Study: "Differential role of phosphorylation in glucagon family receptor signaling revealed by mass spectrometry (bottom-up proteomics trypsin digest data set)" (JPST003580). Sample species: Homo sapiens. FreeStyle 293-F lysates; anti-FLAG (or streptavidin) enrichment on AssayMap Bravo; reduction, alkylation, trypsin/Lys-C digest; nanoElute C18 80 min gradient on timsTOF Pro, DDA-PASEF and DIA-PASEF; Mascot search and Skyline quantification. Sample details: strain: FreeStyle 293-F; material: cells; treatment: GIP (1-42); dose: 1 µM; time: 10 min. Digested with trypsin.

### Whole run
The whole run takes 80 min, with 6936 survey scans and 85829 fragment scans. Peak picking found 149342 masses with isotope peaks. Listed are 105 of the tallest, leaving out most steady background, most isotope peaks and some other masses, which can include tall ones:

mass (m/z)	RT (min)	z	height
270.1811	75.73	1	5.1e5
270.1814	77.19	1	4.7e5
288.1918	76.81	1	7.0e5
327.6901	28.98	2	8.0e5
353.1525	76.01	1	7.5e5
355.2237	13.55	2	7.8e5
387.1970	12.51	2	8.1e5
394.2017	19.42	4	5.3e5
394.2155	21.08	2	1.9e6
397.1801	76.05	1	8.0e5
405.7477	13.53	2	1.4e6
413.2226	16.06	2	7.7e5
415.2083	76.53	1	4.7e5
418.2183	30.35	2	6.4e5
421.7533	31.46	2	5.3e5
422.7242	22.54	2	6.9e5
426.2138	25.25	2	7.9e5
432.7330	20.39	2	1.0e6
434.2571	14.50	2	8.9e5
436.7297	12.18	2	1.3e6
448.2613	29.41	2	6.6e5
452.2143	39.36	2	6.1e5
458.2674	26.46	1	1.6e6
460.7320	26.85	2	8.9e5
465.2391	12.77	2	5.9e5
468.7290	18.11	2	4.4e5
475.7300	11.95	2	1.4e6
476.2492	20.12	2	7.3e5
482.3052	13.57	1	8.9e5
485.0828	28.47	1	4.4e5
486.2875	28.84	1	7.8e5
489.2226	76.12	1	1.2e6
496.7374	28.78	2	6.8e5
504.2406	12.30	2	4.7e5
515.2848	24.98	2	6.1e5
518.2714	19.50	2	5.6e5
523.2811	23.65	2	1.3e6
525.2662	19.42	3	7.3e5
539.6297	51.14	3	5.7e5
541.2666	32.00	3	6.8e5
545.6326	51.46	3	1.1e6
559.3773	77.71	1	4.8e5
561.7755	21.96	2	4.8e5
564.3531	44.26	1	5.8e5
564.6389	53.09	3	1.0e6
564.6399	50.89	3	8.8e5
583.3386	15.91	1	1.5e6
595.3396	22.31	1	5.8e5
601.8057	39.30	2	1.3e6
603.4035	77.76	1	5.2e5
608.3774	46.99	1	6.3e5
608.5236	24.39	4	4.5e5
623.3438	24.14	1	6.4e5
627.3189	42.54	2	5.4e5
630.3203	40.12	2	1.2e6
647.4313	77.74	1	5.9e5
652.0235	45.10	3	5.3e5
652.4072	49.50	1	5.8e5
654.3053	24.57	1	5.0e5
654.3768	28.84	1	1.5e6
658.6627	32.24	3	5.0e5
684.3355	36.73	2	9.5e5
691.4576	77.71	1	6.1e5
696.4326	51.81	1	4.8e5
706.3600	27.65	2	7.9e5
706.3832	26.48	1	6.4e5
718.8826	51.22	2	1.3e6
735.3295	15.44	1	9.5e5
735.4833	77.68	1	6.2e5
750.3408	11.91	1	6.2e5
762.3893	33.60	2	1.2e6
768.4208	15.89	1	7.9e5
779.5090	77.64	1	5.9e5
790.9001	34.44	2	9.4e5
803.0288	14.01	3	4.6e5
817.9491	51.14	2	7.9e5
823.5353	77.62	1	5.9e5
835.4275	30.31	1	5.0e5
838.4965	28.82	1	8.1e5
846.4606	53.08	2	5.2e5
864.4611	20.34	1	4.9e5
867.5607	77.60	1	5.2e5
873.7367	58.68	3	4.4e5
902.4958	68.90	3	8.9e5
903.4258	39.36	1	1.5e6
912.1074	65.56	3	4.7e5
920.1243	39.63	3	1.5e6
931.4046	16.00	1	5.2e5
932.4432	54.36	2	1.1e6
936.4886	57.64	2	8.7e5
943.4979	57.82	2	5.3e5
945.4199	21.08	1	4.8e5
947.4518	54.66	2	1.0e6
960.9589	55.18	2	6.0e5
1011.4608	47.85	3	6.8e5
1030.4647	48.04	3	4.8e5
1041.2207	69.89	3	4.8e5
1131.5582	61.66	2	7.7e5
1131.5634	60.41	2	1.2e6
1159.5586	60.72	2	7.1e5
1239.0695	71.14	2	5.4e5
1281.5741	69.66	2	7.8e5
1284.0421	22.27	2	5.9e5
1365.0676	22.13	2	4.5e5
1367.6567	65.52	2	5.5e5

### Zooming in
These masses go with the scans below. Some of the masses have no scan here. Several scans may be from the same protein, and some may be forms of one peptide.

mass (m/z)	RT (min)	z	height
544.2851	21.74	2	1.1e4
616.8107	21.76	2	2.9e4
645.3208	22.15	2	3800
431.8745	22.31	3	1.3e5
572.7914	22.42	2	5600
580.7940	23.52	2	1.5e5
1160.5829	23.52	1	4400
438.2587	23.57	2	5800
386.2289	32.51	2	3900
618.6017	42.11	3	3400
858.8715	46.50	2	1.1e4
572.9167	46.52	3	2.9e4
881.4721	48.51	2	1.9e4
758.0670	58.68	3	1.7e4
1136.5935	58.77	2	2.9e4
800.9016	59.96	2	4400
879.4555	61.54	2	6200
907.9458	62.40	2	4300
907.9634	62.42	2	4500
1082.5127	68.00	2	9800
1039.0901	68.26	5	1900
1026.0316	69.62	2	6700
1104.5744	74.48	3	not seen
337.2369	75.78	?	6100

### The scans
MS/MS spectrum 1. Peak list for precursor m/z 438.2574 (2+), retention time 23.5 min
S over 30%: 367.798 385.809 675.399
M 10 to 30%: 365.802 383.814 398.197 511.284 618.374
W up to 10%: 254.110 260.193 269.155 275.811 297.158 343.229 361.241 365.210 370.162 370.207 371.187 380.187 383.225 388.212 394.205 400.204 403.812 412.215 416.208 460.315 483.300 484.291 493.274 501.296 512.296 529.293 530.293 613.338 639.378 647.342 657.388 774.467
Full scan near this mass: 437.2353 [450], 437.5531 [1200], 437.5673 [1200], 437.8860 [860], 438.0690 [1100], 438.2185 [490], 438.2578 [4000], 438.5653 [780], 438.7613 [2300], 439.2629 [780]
Fragment ions: 675.399 = y6 | 398.197 = b4-H2O | 416.208 = b4 | 657.388 = y6-H2O | 297.158 = b3-H2O | 460.315 = y4 | 260.193 = y2
Candidates, best first: {"LSNTTVIK": 0.40}
Protein: Protocadherin-23 (DCHS2, Q6V1P9), if the peptide is right

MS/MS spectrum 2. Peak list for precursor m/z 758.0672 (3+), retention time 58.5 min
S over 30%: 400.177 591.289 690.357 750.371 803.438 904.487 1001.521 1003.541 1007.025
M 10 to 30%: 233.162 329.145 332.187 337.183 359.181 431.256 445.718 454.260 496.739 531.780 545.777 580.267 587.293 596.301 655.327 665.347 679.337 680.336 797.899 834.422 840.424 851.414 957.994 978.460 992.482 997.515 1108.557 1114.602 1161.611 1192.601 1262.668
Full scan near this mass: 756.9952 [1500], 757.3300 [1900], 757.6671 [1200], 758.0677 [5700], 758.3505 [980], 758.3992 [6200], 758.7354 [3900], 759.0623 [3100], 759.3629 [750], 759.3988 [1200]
Fragment ions: 904.487 = y8 | 690.357 = y6 | 591.289 = y5 | 1003.541 = y9 | 803.438 = y7 | 431.256 = y4 | 580.267 = int(PPAADQ) | 997.515 = y20-H2O++ | 840.424 = b8 | 233.162 = a2 | 957.994 = y19++ | 332.187 = y3 | 1262.668 = y12 | 1161.611 = y11 | 337.183 = int(PPAA)
Candidates, best first: {"IFPPAADQVATGTVTIVC[Carbamidomethyl]VANK": 0.99}

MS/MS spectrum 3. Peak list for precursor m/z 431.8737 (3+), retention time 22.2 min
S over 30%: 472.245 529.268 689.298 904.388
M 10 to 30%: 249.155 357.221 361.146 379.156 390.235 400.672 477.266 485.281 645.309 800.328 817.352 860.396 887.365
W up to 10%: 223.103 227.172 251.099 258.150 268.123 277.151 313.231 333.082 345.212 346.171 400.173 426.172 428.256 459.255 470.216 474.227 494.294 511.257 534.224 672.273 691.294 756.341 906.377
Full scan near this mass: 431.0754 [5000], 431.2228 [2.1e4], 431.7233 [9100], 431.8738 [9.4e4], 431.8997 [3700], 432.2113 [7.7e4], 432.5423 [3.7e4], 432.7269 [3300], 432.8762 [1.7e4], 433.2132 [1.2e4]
Fragment ions: 904.388 = y7 | 887.365 = y7-NH3 | 390.235 = b3 | 227.172 = b2 | 534.224 = y8++
Candidates, best first: {"LLYYDSYNSR": 0.60}
Protein: T cell receptor gamma variable 8 (TRGV8, A0A0C4DH27), if the peptide is right

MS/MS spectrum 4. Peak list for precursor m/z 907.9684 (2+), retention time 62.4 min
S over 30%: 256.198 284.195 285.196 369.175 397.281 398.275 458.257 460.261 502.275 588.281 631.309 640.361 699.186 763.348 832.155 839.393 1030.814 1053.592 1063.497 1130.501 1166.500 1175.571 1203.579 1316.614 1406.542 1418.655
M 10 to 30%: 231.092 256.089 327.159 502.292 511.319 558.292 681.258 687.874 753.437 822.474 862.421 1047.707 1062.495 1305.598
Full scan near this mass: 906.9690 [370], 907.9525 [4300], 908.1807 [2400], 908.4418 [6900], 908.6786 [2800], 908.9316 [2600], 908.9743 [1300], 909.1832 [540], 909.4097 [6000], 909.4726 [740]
Fragment ions: 640.361 = b5 | 397.281 = b3 | 256.198 = a2 | 631.309 = y6 | 1418.655 = y13 | 1053.592 = b9 | 284.195 = b2 | 588.281 = y11++ | 1175.571 = y11 | 502.275 = y5 | 1062.495 = y10 | 753.437 = b6 | 822.474 = b7-H2O | 511.319 = b4
Candidates, best first: {"[Carbamidomethyl]-LIINELSNVMEANAAR": 0.75}
Protein: Importin-9 (IPO9, Q96P70), if the peptide is right

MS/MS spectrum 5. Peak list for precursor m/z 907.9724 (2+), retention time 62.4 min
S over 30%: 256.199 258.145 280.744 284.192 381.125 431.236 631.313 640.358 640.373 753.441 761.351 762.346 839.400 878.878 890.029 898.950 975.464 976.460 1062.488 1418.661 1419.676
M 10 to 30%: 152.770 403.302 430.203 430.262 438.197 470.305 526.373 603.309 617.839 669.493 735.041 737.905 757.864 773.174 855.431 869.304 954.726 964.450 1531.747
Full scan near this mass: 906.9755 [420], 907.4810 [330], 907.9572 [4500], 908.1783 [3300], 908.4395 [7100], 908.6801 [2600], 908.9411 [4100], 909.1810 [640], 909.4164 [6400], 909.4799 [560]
Fragment ions: 640.373 = b5 | 256.199 = a2 | 284.192 = b2 | 762.346 = y7 | 1419.676 = y13 isotope | 1418.661 = y13 | 976.460 = y9 isotope | 431.236 = y4 | 631.313 = y6 | 975.464 = y9 | 753.441 = b6 | 1062.488 = y10 | 1531.747 = y14 | 757.864 = y14-NH3++
Candidates, best first: {"[Carbamidomethyl]-LIINELSNVMEANAAR": 0.70}
Protein: Importin-9 (IPO9, Q96P70), if the peptide is right

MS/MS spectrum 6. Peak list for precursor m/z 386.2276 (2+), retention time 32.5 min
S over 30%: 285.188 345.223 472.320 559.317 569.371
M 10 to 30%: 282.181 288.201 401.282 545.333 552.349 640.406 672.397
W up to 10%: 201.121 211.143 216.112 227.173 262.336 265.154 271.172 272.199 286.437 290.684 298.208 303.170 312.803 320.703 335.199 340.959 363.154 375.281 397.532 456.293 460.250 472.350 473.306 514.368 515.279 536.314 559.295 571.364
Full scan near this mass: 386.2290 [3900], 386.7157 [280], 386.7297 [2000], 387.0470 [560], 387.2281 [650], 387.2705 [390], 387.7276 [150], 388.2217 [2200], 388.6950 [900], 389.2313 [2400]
Fragment ions: 472.320 = y4 | 569.371 = y5 | 285.188 = y5++ | 640.406 = y6 | 401.282 = y3 | 552.349 = y5-NH3 | 288.201 = y2 | 271.172 = y2-NH3 | 298.208 = int(AIL) | 227.173 = int(IL) | 320.703 = y6++
Candidates, best first: {"MAPAILR": 0.40, "MAAPILR": 0.35}
Two adjacent residues could be the other way round.

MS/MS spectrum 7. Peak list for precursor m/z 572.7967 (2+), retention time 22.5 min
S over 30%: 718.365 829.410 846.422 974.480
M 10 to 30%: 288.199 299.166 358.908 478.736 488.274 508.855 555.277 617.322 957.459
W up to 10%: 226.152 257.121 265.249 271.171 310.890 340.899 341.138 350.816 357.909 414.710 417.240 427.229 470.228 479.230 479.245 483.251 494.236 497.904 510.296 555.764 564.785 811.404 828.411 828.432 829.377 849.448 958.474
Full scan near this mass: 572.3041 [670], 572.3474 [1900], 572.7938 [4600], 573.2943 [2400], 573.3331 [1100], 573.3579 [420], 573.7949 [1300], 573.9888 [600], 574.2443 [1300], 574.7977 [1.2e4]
Fragment ions: 846.422 = y7 | 718.365 = y6 | 974.480 = y8 | 829.410 = y7-NH3 | 957.459 = y8-NH3 | 288.199 = y2 | 617.322 = y5 | 299.166 = b2 | 488.274 = y4 | 478.736 = y8-H2O++ | 828.411 = y7-H2O | 427.229 = b3 | 417.240 = y3 | 271.171 = a2 | 414.710 = y7-H2O++ | 479.230 = y8-NH3++ | 257.121 = int(QQ)
Candidates, best first: {"[Carbamidomethyl]-LQQTEAELR": 0.85}
Protein: Valine--tRNA ligase (VARS1, P26640)

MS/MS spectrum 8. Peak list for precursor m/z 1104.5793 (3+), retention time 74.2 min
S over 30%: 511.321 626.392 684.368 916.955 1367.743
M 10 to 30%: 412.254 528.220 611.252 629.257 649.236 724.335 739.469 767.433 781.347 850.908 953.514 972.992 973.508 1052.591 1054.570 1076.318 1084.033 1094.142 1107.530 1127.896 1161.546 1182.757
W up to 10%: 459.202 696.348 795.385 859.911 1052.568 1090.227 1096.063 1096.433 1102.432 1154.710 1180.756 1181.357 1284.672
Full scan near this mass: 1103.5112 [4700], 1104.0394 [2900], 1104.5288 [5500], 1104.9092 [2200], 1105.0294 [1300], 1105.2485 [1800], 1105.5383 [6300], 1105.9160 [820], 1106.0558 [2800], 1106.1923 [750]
Fragment ions: 684.368 = y14++ | 626.392 = y6 | 1367.743 = y14 | 511.321 = b5 | 412.254 = b4 | 767.433 = b7 | 739.469 = y7 | 1052.591 = b9 | 953.514 = b8 | 528.220 = int(PAAC[Carbamidomethyl]GA) | 1284.672 = b11-H2O | 459.202 = int(DTEL)
Candidates, best first: {"[Carbamidomethyl]-AAVLVQQWVSYADTELIPAAC[Carbamidomethyl]GATLPALGLR": 0.40}
Protein: Valine--tRNA ligase (VARS1, P26640), if the peptide is right

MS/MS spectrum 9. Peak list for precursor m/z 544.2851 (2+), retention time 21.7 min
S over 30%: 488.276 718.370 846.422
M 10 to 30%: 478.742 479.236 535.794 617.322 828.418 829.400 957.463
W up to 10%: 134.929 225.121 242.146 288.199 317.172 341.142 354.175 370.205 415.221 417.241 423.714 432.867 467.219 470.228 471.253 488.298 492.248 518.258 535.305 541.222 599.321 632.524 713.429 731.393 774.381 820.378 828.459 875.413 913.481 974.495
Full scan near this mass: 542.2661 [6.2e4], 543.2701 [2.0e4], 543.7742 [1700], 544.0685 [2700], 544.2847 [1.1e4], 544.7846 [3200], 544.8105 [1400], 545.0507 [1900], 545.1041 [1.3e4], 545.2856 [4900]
Compared with scan 7, the neutral mass is about 57.02 Da lighter. The peaks in common include that scan's y2, y3, y4, y5, y6, y7 and y8. Shifted by that mass: that scan's b2 to 242.146, b3 to 370.205.
Fragment ions: 846.422 = y7 | 718.370 = y6 | 488.276 = y4 | 617.322 = y5 | 478.742 = y8-H2O++ | 957.463 = y8-NH3 | 828.418 = y7-H2O | 829.400 = y7-NH3 | 479.236 = y8-NH3++ | 288.199 = y2 | 417.241 = y3 | 242.146 = b2 | 423.714 = y7++ | 225.121 = b2-NH3 | 471.253 = b4 | 974.495 = y8 | 370.205 = b3 | 599.321 = y5-H2O
Candidates, best first: {"LQQTEAELR": 0.99}
Protein: Valine--tRNA ligase (VARS1, P26640)

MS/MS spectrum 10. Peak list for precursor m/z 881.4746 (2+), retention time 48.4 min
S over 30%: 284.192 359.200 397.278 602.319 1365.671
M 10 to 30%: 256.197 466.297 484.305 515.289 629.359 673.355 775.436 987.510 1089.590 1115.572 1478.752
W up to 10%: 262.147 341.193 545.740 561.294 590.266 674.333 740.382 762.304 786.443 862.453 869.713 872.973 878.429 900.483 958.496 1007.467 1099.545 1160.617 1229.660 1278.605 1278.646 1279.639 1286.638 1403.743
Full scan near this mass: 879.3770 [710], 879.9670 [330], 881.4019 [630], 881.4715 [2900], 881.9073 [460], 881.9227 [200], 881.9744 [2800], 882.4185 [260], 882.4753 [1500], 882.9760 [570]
Fragment ions: 359.200 = y3 | 602.319 = y6 | 1365.671 = y13 | 284.192 = b2 | 397.278 = b3 | 256.197 = a2 | 1115.572 = y11 | 629.359 = b5-H2O | 515.289 = y5 | 1478.752 = y14 | 1160.617 = b10 | 262.147 = y2 | 341.193 = y3-H2O | 1403.743 = b13 | 674.333 = y13-H2O++ | 872.973 = p-NH3++ | 1229.660 = b11-H2O
Candidates, best first: {"[Carbamidomethyl]-LLIYSASNLQSGVPSR": 0.20, "[Carbamidomethyl]-LLISYASNLQSGVPSR": 0.15}
Two adjacent residues could be the other way round.
Protein: Probable non-functional immunoglobulinn kappa variable 1-37 (IGKV1-37, A0A075B6S9), if the peptide is right

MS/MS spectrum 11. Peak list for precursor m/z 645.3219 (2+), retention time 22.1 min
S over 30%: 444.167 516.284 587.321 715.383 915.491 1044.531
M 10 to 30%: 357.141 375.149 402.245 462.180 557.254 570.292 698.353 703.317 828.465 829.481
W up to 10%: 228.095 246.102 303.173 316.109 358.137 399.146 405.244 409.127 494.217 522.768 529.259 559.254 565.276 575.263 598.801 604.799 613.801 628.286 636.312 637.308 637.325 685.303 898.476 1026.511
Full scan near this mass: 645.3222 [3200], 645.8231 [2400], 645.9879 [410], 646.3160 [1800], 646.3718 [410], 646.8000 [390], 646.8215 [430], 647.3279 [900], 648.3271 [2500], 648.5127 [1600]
Fragment ions: 715.383 = y6 | 1044.531 = y9 | 587.321 = y5 | 915.491 = y8 | 516.284 = y4 | 444.167 = b4-H2O | 828.465 = y7 | 462.180 = b4 | 375.149 = b3 | 557.254 = b5-H2O | 402.245 = y3 | 570.292 = y5-NH3 | 698.353 = y6-NH3 | 703.317 = b6 | 357.141 = b3-H2O | 575.263 = b5 | 228.095 = b2-H2O | 246.102 = b2 | 303.173 = y2 | 685.303 = b6-H2O | 898.476 = y8-NH3 | 1026.511 = y9-H2O | 636.312 = p-H2O++ | 522.768 = y9++
Candidates, best first: {"[Carbamidomethyl]-STESLQANVQR": 0.75}
Protein: Large ribosomal subunit protein eL13 (RPL13, P26373), if the peptide is right

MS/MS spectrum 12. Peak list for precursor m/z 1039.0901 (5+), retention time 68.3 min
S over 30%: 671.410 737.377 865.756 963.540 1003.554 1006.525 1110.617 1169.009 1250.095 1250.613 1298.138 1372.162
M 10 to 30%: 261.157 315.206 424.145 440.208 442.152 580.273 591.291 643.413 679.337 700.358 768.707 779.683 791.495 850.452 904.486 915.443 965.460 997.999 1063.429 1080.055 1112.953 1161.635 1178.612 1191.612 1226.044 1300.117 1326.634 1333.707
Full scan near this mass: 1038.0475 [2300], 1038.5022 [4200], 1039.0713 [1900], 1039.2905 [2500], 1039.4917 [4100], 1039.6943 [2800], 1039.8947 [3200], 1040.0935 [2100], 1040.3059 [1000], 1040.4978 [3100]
Fragment ions: none
Candidates, best first: no peptide assigned

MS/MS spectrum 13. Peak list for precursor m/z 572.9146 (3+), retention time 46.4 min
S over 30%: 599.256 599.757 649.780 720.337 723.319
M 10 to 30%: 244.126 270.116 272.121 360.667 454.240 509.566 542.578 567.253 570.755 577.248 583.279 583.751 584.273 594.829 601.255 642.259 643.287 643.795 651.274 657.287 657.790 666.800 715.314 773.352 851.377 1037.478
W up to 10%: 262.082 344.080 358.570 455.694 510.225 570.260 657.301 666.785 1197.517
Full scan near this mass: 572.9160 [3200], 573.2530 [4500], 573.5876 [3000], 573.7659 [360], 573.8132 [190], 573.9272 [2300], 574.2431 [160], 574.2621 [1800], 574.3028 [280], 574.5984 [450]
Fragment ions: 649.780 = y11++ | 723.319 = y12++ | 720.337 = y6 | 599.757 = y10++ isotope | 599.256 = y10++ | 851.377 = y7 | 583.279 = y5 | 270.116 = y2 | 454.240 = y4 | 272.121 = b3 | 715.314 = b13-H2O++ | 1037.478 = y9 | 244.126 = a3 | 262.082 = int(TC[Carbamidomethyl]) | 1197.517 = y10
Candidates, best first: {"GDVFTC[Carbamidomethyl]SVMHEALHN": 0.99}

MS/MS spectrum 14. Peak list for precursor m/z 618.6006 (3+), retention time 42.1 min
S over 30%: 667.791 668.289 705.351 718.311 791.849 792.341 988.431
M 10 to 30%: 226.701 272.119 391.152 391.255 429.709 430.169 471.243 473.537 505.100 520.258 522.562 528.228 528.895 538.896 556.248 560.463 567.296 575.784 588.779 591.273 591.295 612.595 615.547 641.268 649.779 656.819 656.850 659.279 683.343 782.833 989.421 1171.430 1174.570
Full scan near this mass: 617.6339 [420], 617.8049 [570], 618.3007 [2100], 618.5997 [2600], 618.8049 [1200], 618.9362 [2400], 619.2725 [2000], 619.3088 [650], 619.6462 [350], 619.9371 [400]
Compared with scan 13, the neutral mass is about 137.06 Da heavier. Shared peaks include that scan's b3. Shifted by that mass, divided by the ion's charge: that scan's y4 to 591.295 (y5 here), y7 to 988.431 (y8 here), y10++ to 667.791 (y11++ here), y11++ to 718.311 (y12++ here), y12++ to 791.849 (y13++ here).
Fragment ions: 718.311 = y12++ | 791.849 = y13++ | 668.289 = y11++ isotope | 667.791 = y11++ | 988.431 = y8 | 272.119 = b3 | 520.258 = y4 | 591.295 = y5 | 528.228 = y13+++ | 782.833 = y13-H2O++ | 612.595 = p-H2O+++ | 659.279 = y11-NH3++
Candidates, best first: {"GDVFTC[Carbamidomethyl]SVMHEALHNH": 0.90}

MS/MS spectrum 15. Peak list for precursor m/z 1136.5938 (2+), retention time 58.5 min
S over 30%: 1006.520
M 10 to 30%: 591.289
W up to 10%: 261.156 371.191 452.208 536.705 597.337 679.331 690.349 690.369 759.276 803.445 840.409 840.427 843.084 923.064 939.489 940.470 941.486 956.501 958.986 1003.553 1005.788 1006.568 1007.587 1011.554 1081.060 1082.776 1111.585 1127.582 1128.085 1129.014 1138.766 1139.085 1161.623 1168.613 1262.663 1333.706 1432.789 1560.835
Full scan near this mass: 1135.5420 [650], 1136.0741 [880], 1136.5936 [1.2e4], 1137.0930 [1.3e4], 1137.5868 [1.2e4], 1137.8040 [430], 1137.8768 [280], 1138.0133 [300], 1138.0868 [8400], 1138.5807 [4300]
Same neutral mass as scan 2, at another charge and at about the same time. Shared peaks include that scan's b8, y5, y6, y7, y9, y11 and y12.
Fragment ions: 1006.520 = y20++ | 591.289 = y5 | 1128.085 = p-NH3++ | 1333.706 = y13 | 1161.623 = y11 | 939.489 = b9 | 261.156 = b2 | 597.337 = b6 | 1127.582 = p-H2O++ | 840.427 = b8 | 1432.789 = y14 | 1111.585 = b11 | 1168.613 = b12 | 1262.663 = y12 | 690.369 = y6 | 1003.553 = y9 | 803.445 = y7 | 1560.835 = y15 | 452.208 = int(PPAAD)
Candidates, best first: {"IFPPAADQVATGTVTIVC[Carbamidomethyl]VANK": 0.99}

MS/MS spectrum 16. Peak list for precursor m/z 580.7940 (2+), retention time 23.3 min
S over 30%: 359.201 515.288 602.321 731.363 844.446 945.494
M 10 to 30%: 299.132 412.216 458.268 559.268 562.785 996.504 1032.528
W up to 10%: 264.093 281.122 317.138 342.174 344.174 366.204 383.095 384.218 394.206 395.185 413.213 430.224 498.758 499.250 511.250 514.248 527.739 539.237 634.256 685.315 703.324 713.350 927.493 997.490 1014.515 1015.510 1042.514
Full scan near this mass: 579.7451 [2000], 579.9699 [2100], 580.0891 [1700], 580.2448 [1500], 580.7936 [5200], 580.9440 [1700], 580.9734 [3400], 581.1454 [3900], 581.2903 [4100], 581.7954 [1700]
Fragment ions: 602.321 = y6 | 731.363 = y7 | 945.494 = y9 | 359.201 = y3 | 844.446 = y8 | 515.288 = y5 | 299.132 = b3-H2O | 1032.528 = y10 | 412.216 = b4-H2O | 559.268 = b5 | 458.268 = y4 | 713.350 = y7-H2O | 342.174 = y3-NH3 | 430.224 = b4 | 685.315 = b7-H2O | 703.324 = b7 | 1014.515 = y10-H2O
Candidates, best first: {"[Carbamidomethyl]-ASTLESGVPSR": 0.85}

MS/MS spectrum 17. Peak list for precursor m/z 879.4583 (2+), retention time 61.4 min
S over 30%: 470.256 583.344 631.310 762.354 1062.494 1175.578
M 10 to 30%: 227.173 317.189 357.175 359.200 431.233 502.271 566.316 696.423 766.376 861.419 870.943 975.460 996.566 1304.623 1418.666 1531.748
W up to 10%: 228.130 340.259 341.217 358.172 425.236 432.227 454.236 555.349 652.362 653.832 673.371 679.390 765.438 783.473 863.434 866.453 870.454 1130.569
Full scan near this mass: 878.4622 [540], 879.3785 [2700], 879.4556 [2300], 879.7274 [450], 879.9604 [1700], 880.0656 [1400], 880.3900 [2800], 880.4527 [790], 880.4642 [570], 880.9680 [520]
Fragment ions: 762.354 = y7 | 1062.494 = y10 | 583.344 = b5 | 631.310 = y6 | 470.256 = int(IINE) | 1175.578 = y11 | 861.419 = y8 | 357.175 = int(INE) | 502.271 = y5 | 1418.666 = y13 | 975.460 = y9 | 1304.623 = y12 | 996.566 = b9 | 566.316 = b5-NH3 | 766.376 = y14++ | 696.423 = b6 | 227.173 = b2 | 431.233 = y4 | 317.189 = y3 | 1531.748 = y14 | 870.943 = p-NH3++ | 555.349 = a5 | 679.390 = b6-NH3 | 870.454 = p-H2O++ | 340.259 = b3 | 341.217 = int(IIN) | 765.438 = b7-H2O
Candidates, best first: {"LIINELSNVMEANAAR": 0.99}
Protein: Importin-9 (IPO9, Q96P70)

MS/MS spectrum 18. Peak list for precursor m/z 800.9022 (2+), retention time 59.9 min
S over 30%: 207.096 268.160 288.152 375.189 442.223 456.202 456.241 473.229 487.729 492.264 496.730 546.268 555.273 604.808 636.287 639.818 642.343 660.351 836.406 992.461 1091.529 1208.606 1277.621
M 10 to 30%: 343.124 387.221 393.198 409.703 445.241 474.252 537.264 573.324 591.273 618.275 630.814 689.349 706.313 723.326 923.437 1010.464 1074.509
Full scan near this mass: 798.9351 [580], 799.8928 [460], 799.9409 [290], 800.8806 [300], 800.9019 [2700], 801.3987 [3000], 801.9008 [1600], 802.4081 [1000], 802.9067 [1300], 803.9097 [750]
Fragment ions: 1091.529 = b11-H2O | 207.096 = y2 | 492.264 = y5 | 1277.621 = b13-H2O | 456.202 = b5-NH3 | 1208.606 = b12 | 375.189 = y4-H2O | 992.461 = b10-H2O | 636.287 = b6 | 660.351 = y7-H2O | 288.152 = y3-H2O | 836.406 = b8 | 473.229 = b5 | 387.221 = int(LSSV) | 343.124 = b4-NH3 | 573.324 = y6-H2O | 723.326 = b7 | 618.275 = b6-H2O | 1010.464 = b10 | 923.437 = b9 | 474.252 = y5-H2O | 393.198 = y4
Candidates, best first: {"QSSGLYSLSSVVSVTS": 0.99}

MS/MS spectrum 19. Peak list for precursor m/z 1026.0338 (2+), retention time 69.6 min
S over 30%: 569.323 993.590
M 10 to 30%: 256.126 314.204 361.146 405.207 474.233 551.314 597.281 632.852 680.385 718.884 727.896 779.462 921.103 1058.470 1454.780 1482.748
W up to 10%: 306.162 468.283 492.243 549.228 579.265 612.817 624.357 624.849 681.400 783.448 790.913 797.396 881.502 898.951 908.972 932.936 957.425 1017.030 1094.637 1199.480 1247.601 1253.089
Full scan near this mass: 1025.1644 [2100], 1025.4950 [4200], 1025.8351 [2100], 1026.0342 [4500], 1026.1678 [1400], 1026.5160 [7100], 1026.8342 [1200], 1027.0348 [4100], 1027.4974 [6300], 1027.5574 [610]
Fragment ions: 993.590 = b10 | 597.281 = y6 | 314.204 = b3 | 1058.470 = y10 | 1454.780 = b14 | 405.207 = int(GFSL) | 779.462 = b8 | 256.126 = int(TPG) | 579.265 = y6-H2O | 957.425 = y9 | 306.162 = y3 | 1094.637 = b11 | 797.396 = y8 | 1017.030 = p-H2O++ | 492.243 = y5-H2O
Candidates, best first: {"LVTPTPGLTLTC[Carbamidomethyl]TVSGFSLS": 0.70, "LVTPTGPLTLTC[Carbamidomethyl]TVSGFSLS": 0.20}
Two adjacent residues could be the other way round.

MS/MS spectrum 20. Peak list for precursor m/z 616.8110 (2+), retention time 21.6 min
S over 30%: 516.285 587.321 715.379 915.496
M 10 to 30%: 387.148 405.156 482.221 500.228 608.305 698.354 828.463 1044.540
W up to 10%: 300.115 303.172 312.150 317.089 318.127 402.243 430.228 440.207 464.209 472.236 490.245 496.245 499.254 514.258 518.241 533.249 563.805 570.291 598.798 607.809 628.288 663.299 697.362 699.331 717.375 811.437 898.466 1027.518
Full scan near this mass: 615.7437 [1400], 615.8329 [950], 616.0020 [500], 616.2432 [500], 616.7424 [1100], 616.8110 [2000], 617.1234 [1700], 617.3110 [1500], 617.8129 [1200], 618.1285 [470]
Fragment ions: 715.379 = y6 | 587.321 = y5 | 915.496 = y8 | 516.285 = y4 | 828.463 = y7 | 1044.540 = y9 | 387.148 = b4-H2O | 500.228 = b5-H2O | 405.156 = b4 | 698.354 = y6-NH3 | 402.243 = y3 | 490.245 = a5 | 303.172 = y2 | 318.127 = b3 | 518.241 = b5 | 499.254 = y4-NH3 | 811.437 = y7-NH3 | 300.115 = b3-H2O | 898.466 = y8-NH3 | 1027.518 = y9-NH3 | 514.258 = y9-NH3++ | 570.291 = y5-NH3 | 607.809 = p-H2O++ | 699.331 = b7-H2O | 628.288 = b6-H2O
Candidates, best first: {"STESLQANVQR": 0.99}
Protein: Large ribosomal subunit protein eL13 (RPL13, P26373)

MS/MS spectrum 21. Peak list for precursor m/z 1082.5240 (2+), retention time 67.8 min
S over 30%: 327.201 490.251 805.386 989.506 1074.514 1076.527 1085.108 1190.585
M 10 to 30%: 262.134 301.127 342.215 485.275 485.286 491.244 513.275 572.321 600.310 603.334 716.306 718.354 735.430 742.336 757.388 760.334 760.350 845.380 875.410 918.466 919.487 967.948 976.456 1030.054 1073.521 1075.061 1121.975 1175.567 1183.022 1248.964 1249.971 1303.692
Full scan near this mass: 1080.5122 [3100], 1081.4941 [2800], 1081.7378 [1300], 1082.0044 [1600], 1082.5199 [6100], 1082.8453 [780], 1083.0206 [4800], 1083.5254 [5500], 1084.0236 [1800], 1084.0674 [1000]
Fragment ions: 805.386 = y7 | 327.201 = b3 | 1190.585 = y11 | 490.251 = y4 | 1076.527 = y10 | 989.506 = y9 | 976.456 = y17++ | 513.275 = b4 | 718.354 = y6 | 918.466 = y8 | 603.334 = y5 | 1073.521 = p-H2O++ | 1303.692 = y12 | 1175.567 = b10 | 742.336 = b6-H2O | 967.948 = y17-NH3++ | 600.310 = b5 | 760.350 = b6 | 301.127 = int(NW) | 485.286 = a4
Candidates, best first: {"LVNWSC[Carbamidomethyl]TLNSAISDIEVDK": 0.99}
Protein: Valine--tRNA ligase (VARS1, P26640)

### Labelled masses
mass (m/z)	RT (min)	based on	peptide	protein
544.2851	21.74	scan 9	LQQTEAELR	VARS1
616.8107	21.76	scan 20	STESLQANVQR	RPL13
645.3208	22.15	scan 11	[Carbamidomethyl]-STESLQANVQR (uncertain)	RPL13, if the peptide is right
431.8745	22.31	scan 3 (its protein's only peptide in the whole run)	LLYYDSYNSR (uncertain)	TRGV8, if the peptide is right (rests on one peptide)
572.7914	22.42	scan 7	[Carbamidomethyl]-LQQTEAELR	VARS1
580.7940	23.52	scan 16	[Carbamidomethyl]-ASTLESGVPSR	-
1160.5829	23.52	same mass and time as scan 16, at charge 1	[Carbamidomethyl]-ASTLESGVPSR	-
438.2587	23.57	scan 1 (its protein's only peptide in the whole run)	LSNTTVIK (only a guess)	DCHS2, if the peptide is right (rests on one peptide)
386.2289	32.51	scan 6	MAPAILR (only a guess)	-
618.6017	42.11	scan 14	GDVFTC[Carbamidomethyl]SVMHEALHNH	-
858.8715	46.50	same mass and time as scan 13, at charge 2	GDVFTC[Carbamidomethyl]SVMHEALHN	-
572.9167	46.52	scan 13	GDVFTC[Carbamidomethyl]SVMHEALHN	-
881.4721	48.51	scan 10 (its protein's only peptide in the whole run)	[Carbamidomethyl]-LLIYSASNLQSGVPSR (only a guess)	IGKV1-37, if the peptide is right (rests on one peptide)
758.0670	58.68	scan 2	IFPPAADQVATGTVTIVC[Carbamidomethyl]VANK	-
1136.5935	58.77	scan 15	IFPPAADQVATGTVTIVC[Carbamidomethyl]VANK	-
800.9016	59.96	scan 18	QSSGLYSLSSVVSVTS	-
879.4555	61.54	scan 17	LIINELSNVMEANAAR	IPO9
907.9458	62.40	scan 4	[Carbamidomethyl]-LIINELSNVMEANAAR (uncertain)	IPO9, if the peptide is right
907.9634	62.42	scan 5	[Carbamidomethyl]-LIINELSNVMEANAAR (uncertain)	IPO9, if the peptide is right
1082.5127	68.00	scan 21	LVNWSC[Carbamidomethyl]TLNSAISDIEVDK	VARS1
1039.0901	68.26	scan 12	unknown	-
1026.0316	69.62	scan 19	LVTPTPGLTLTC[Carbamidomethyl]TVSGFSLS (uncertain)	-
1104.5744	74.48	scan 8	[Carbamidomethyl]-AAVLVQQWVSYADTELIPAAC[Carbamidomethyl]GATLPALGLR (only a guess)	VARS1, if the peptide is right
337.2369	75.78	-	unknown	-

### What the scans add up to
- Scans 7, 9 and 21: 2 peptides of Valine--tRNA ligase (VARS1, P26640). These scans cover residues 474-492 and 1243-1251 of its 1264 residues. Scan 8 may belong here too.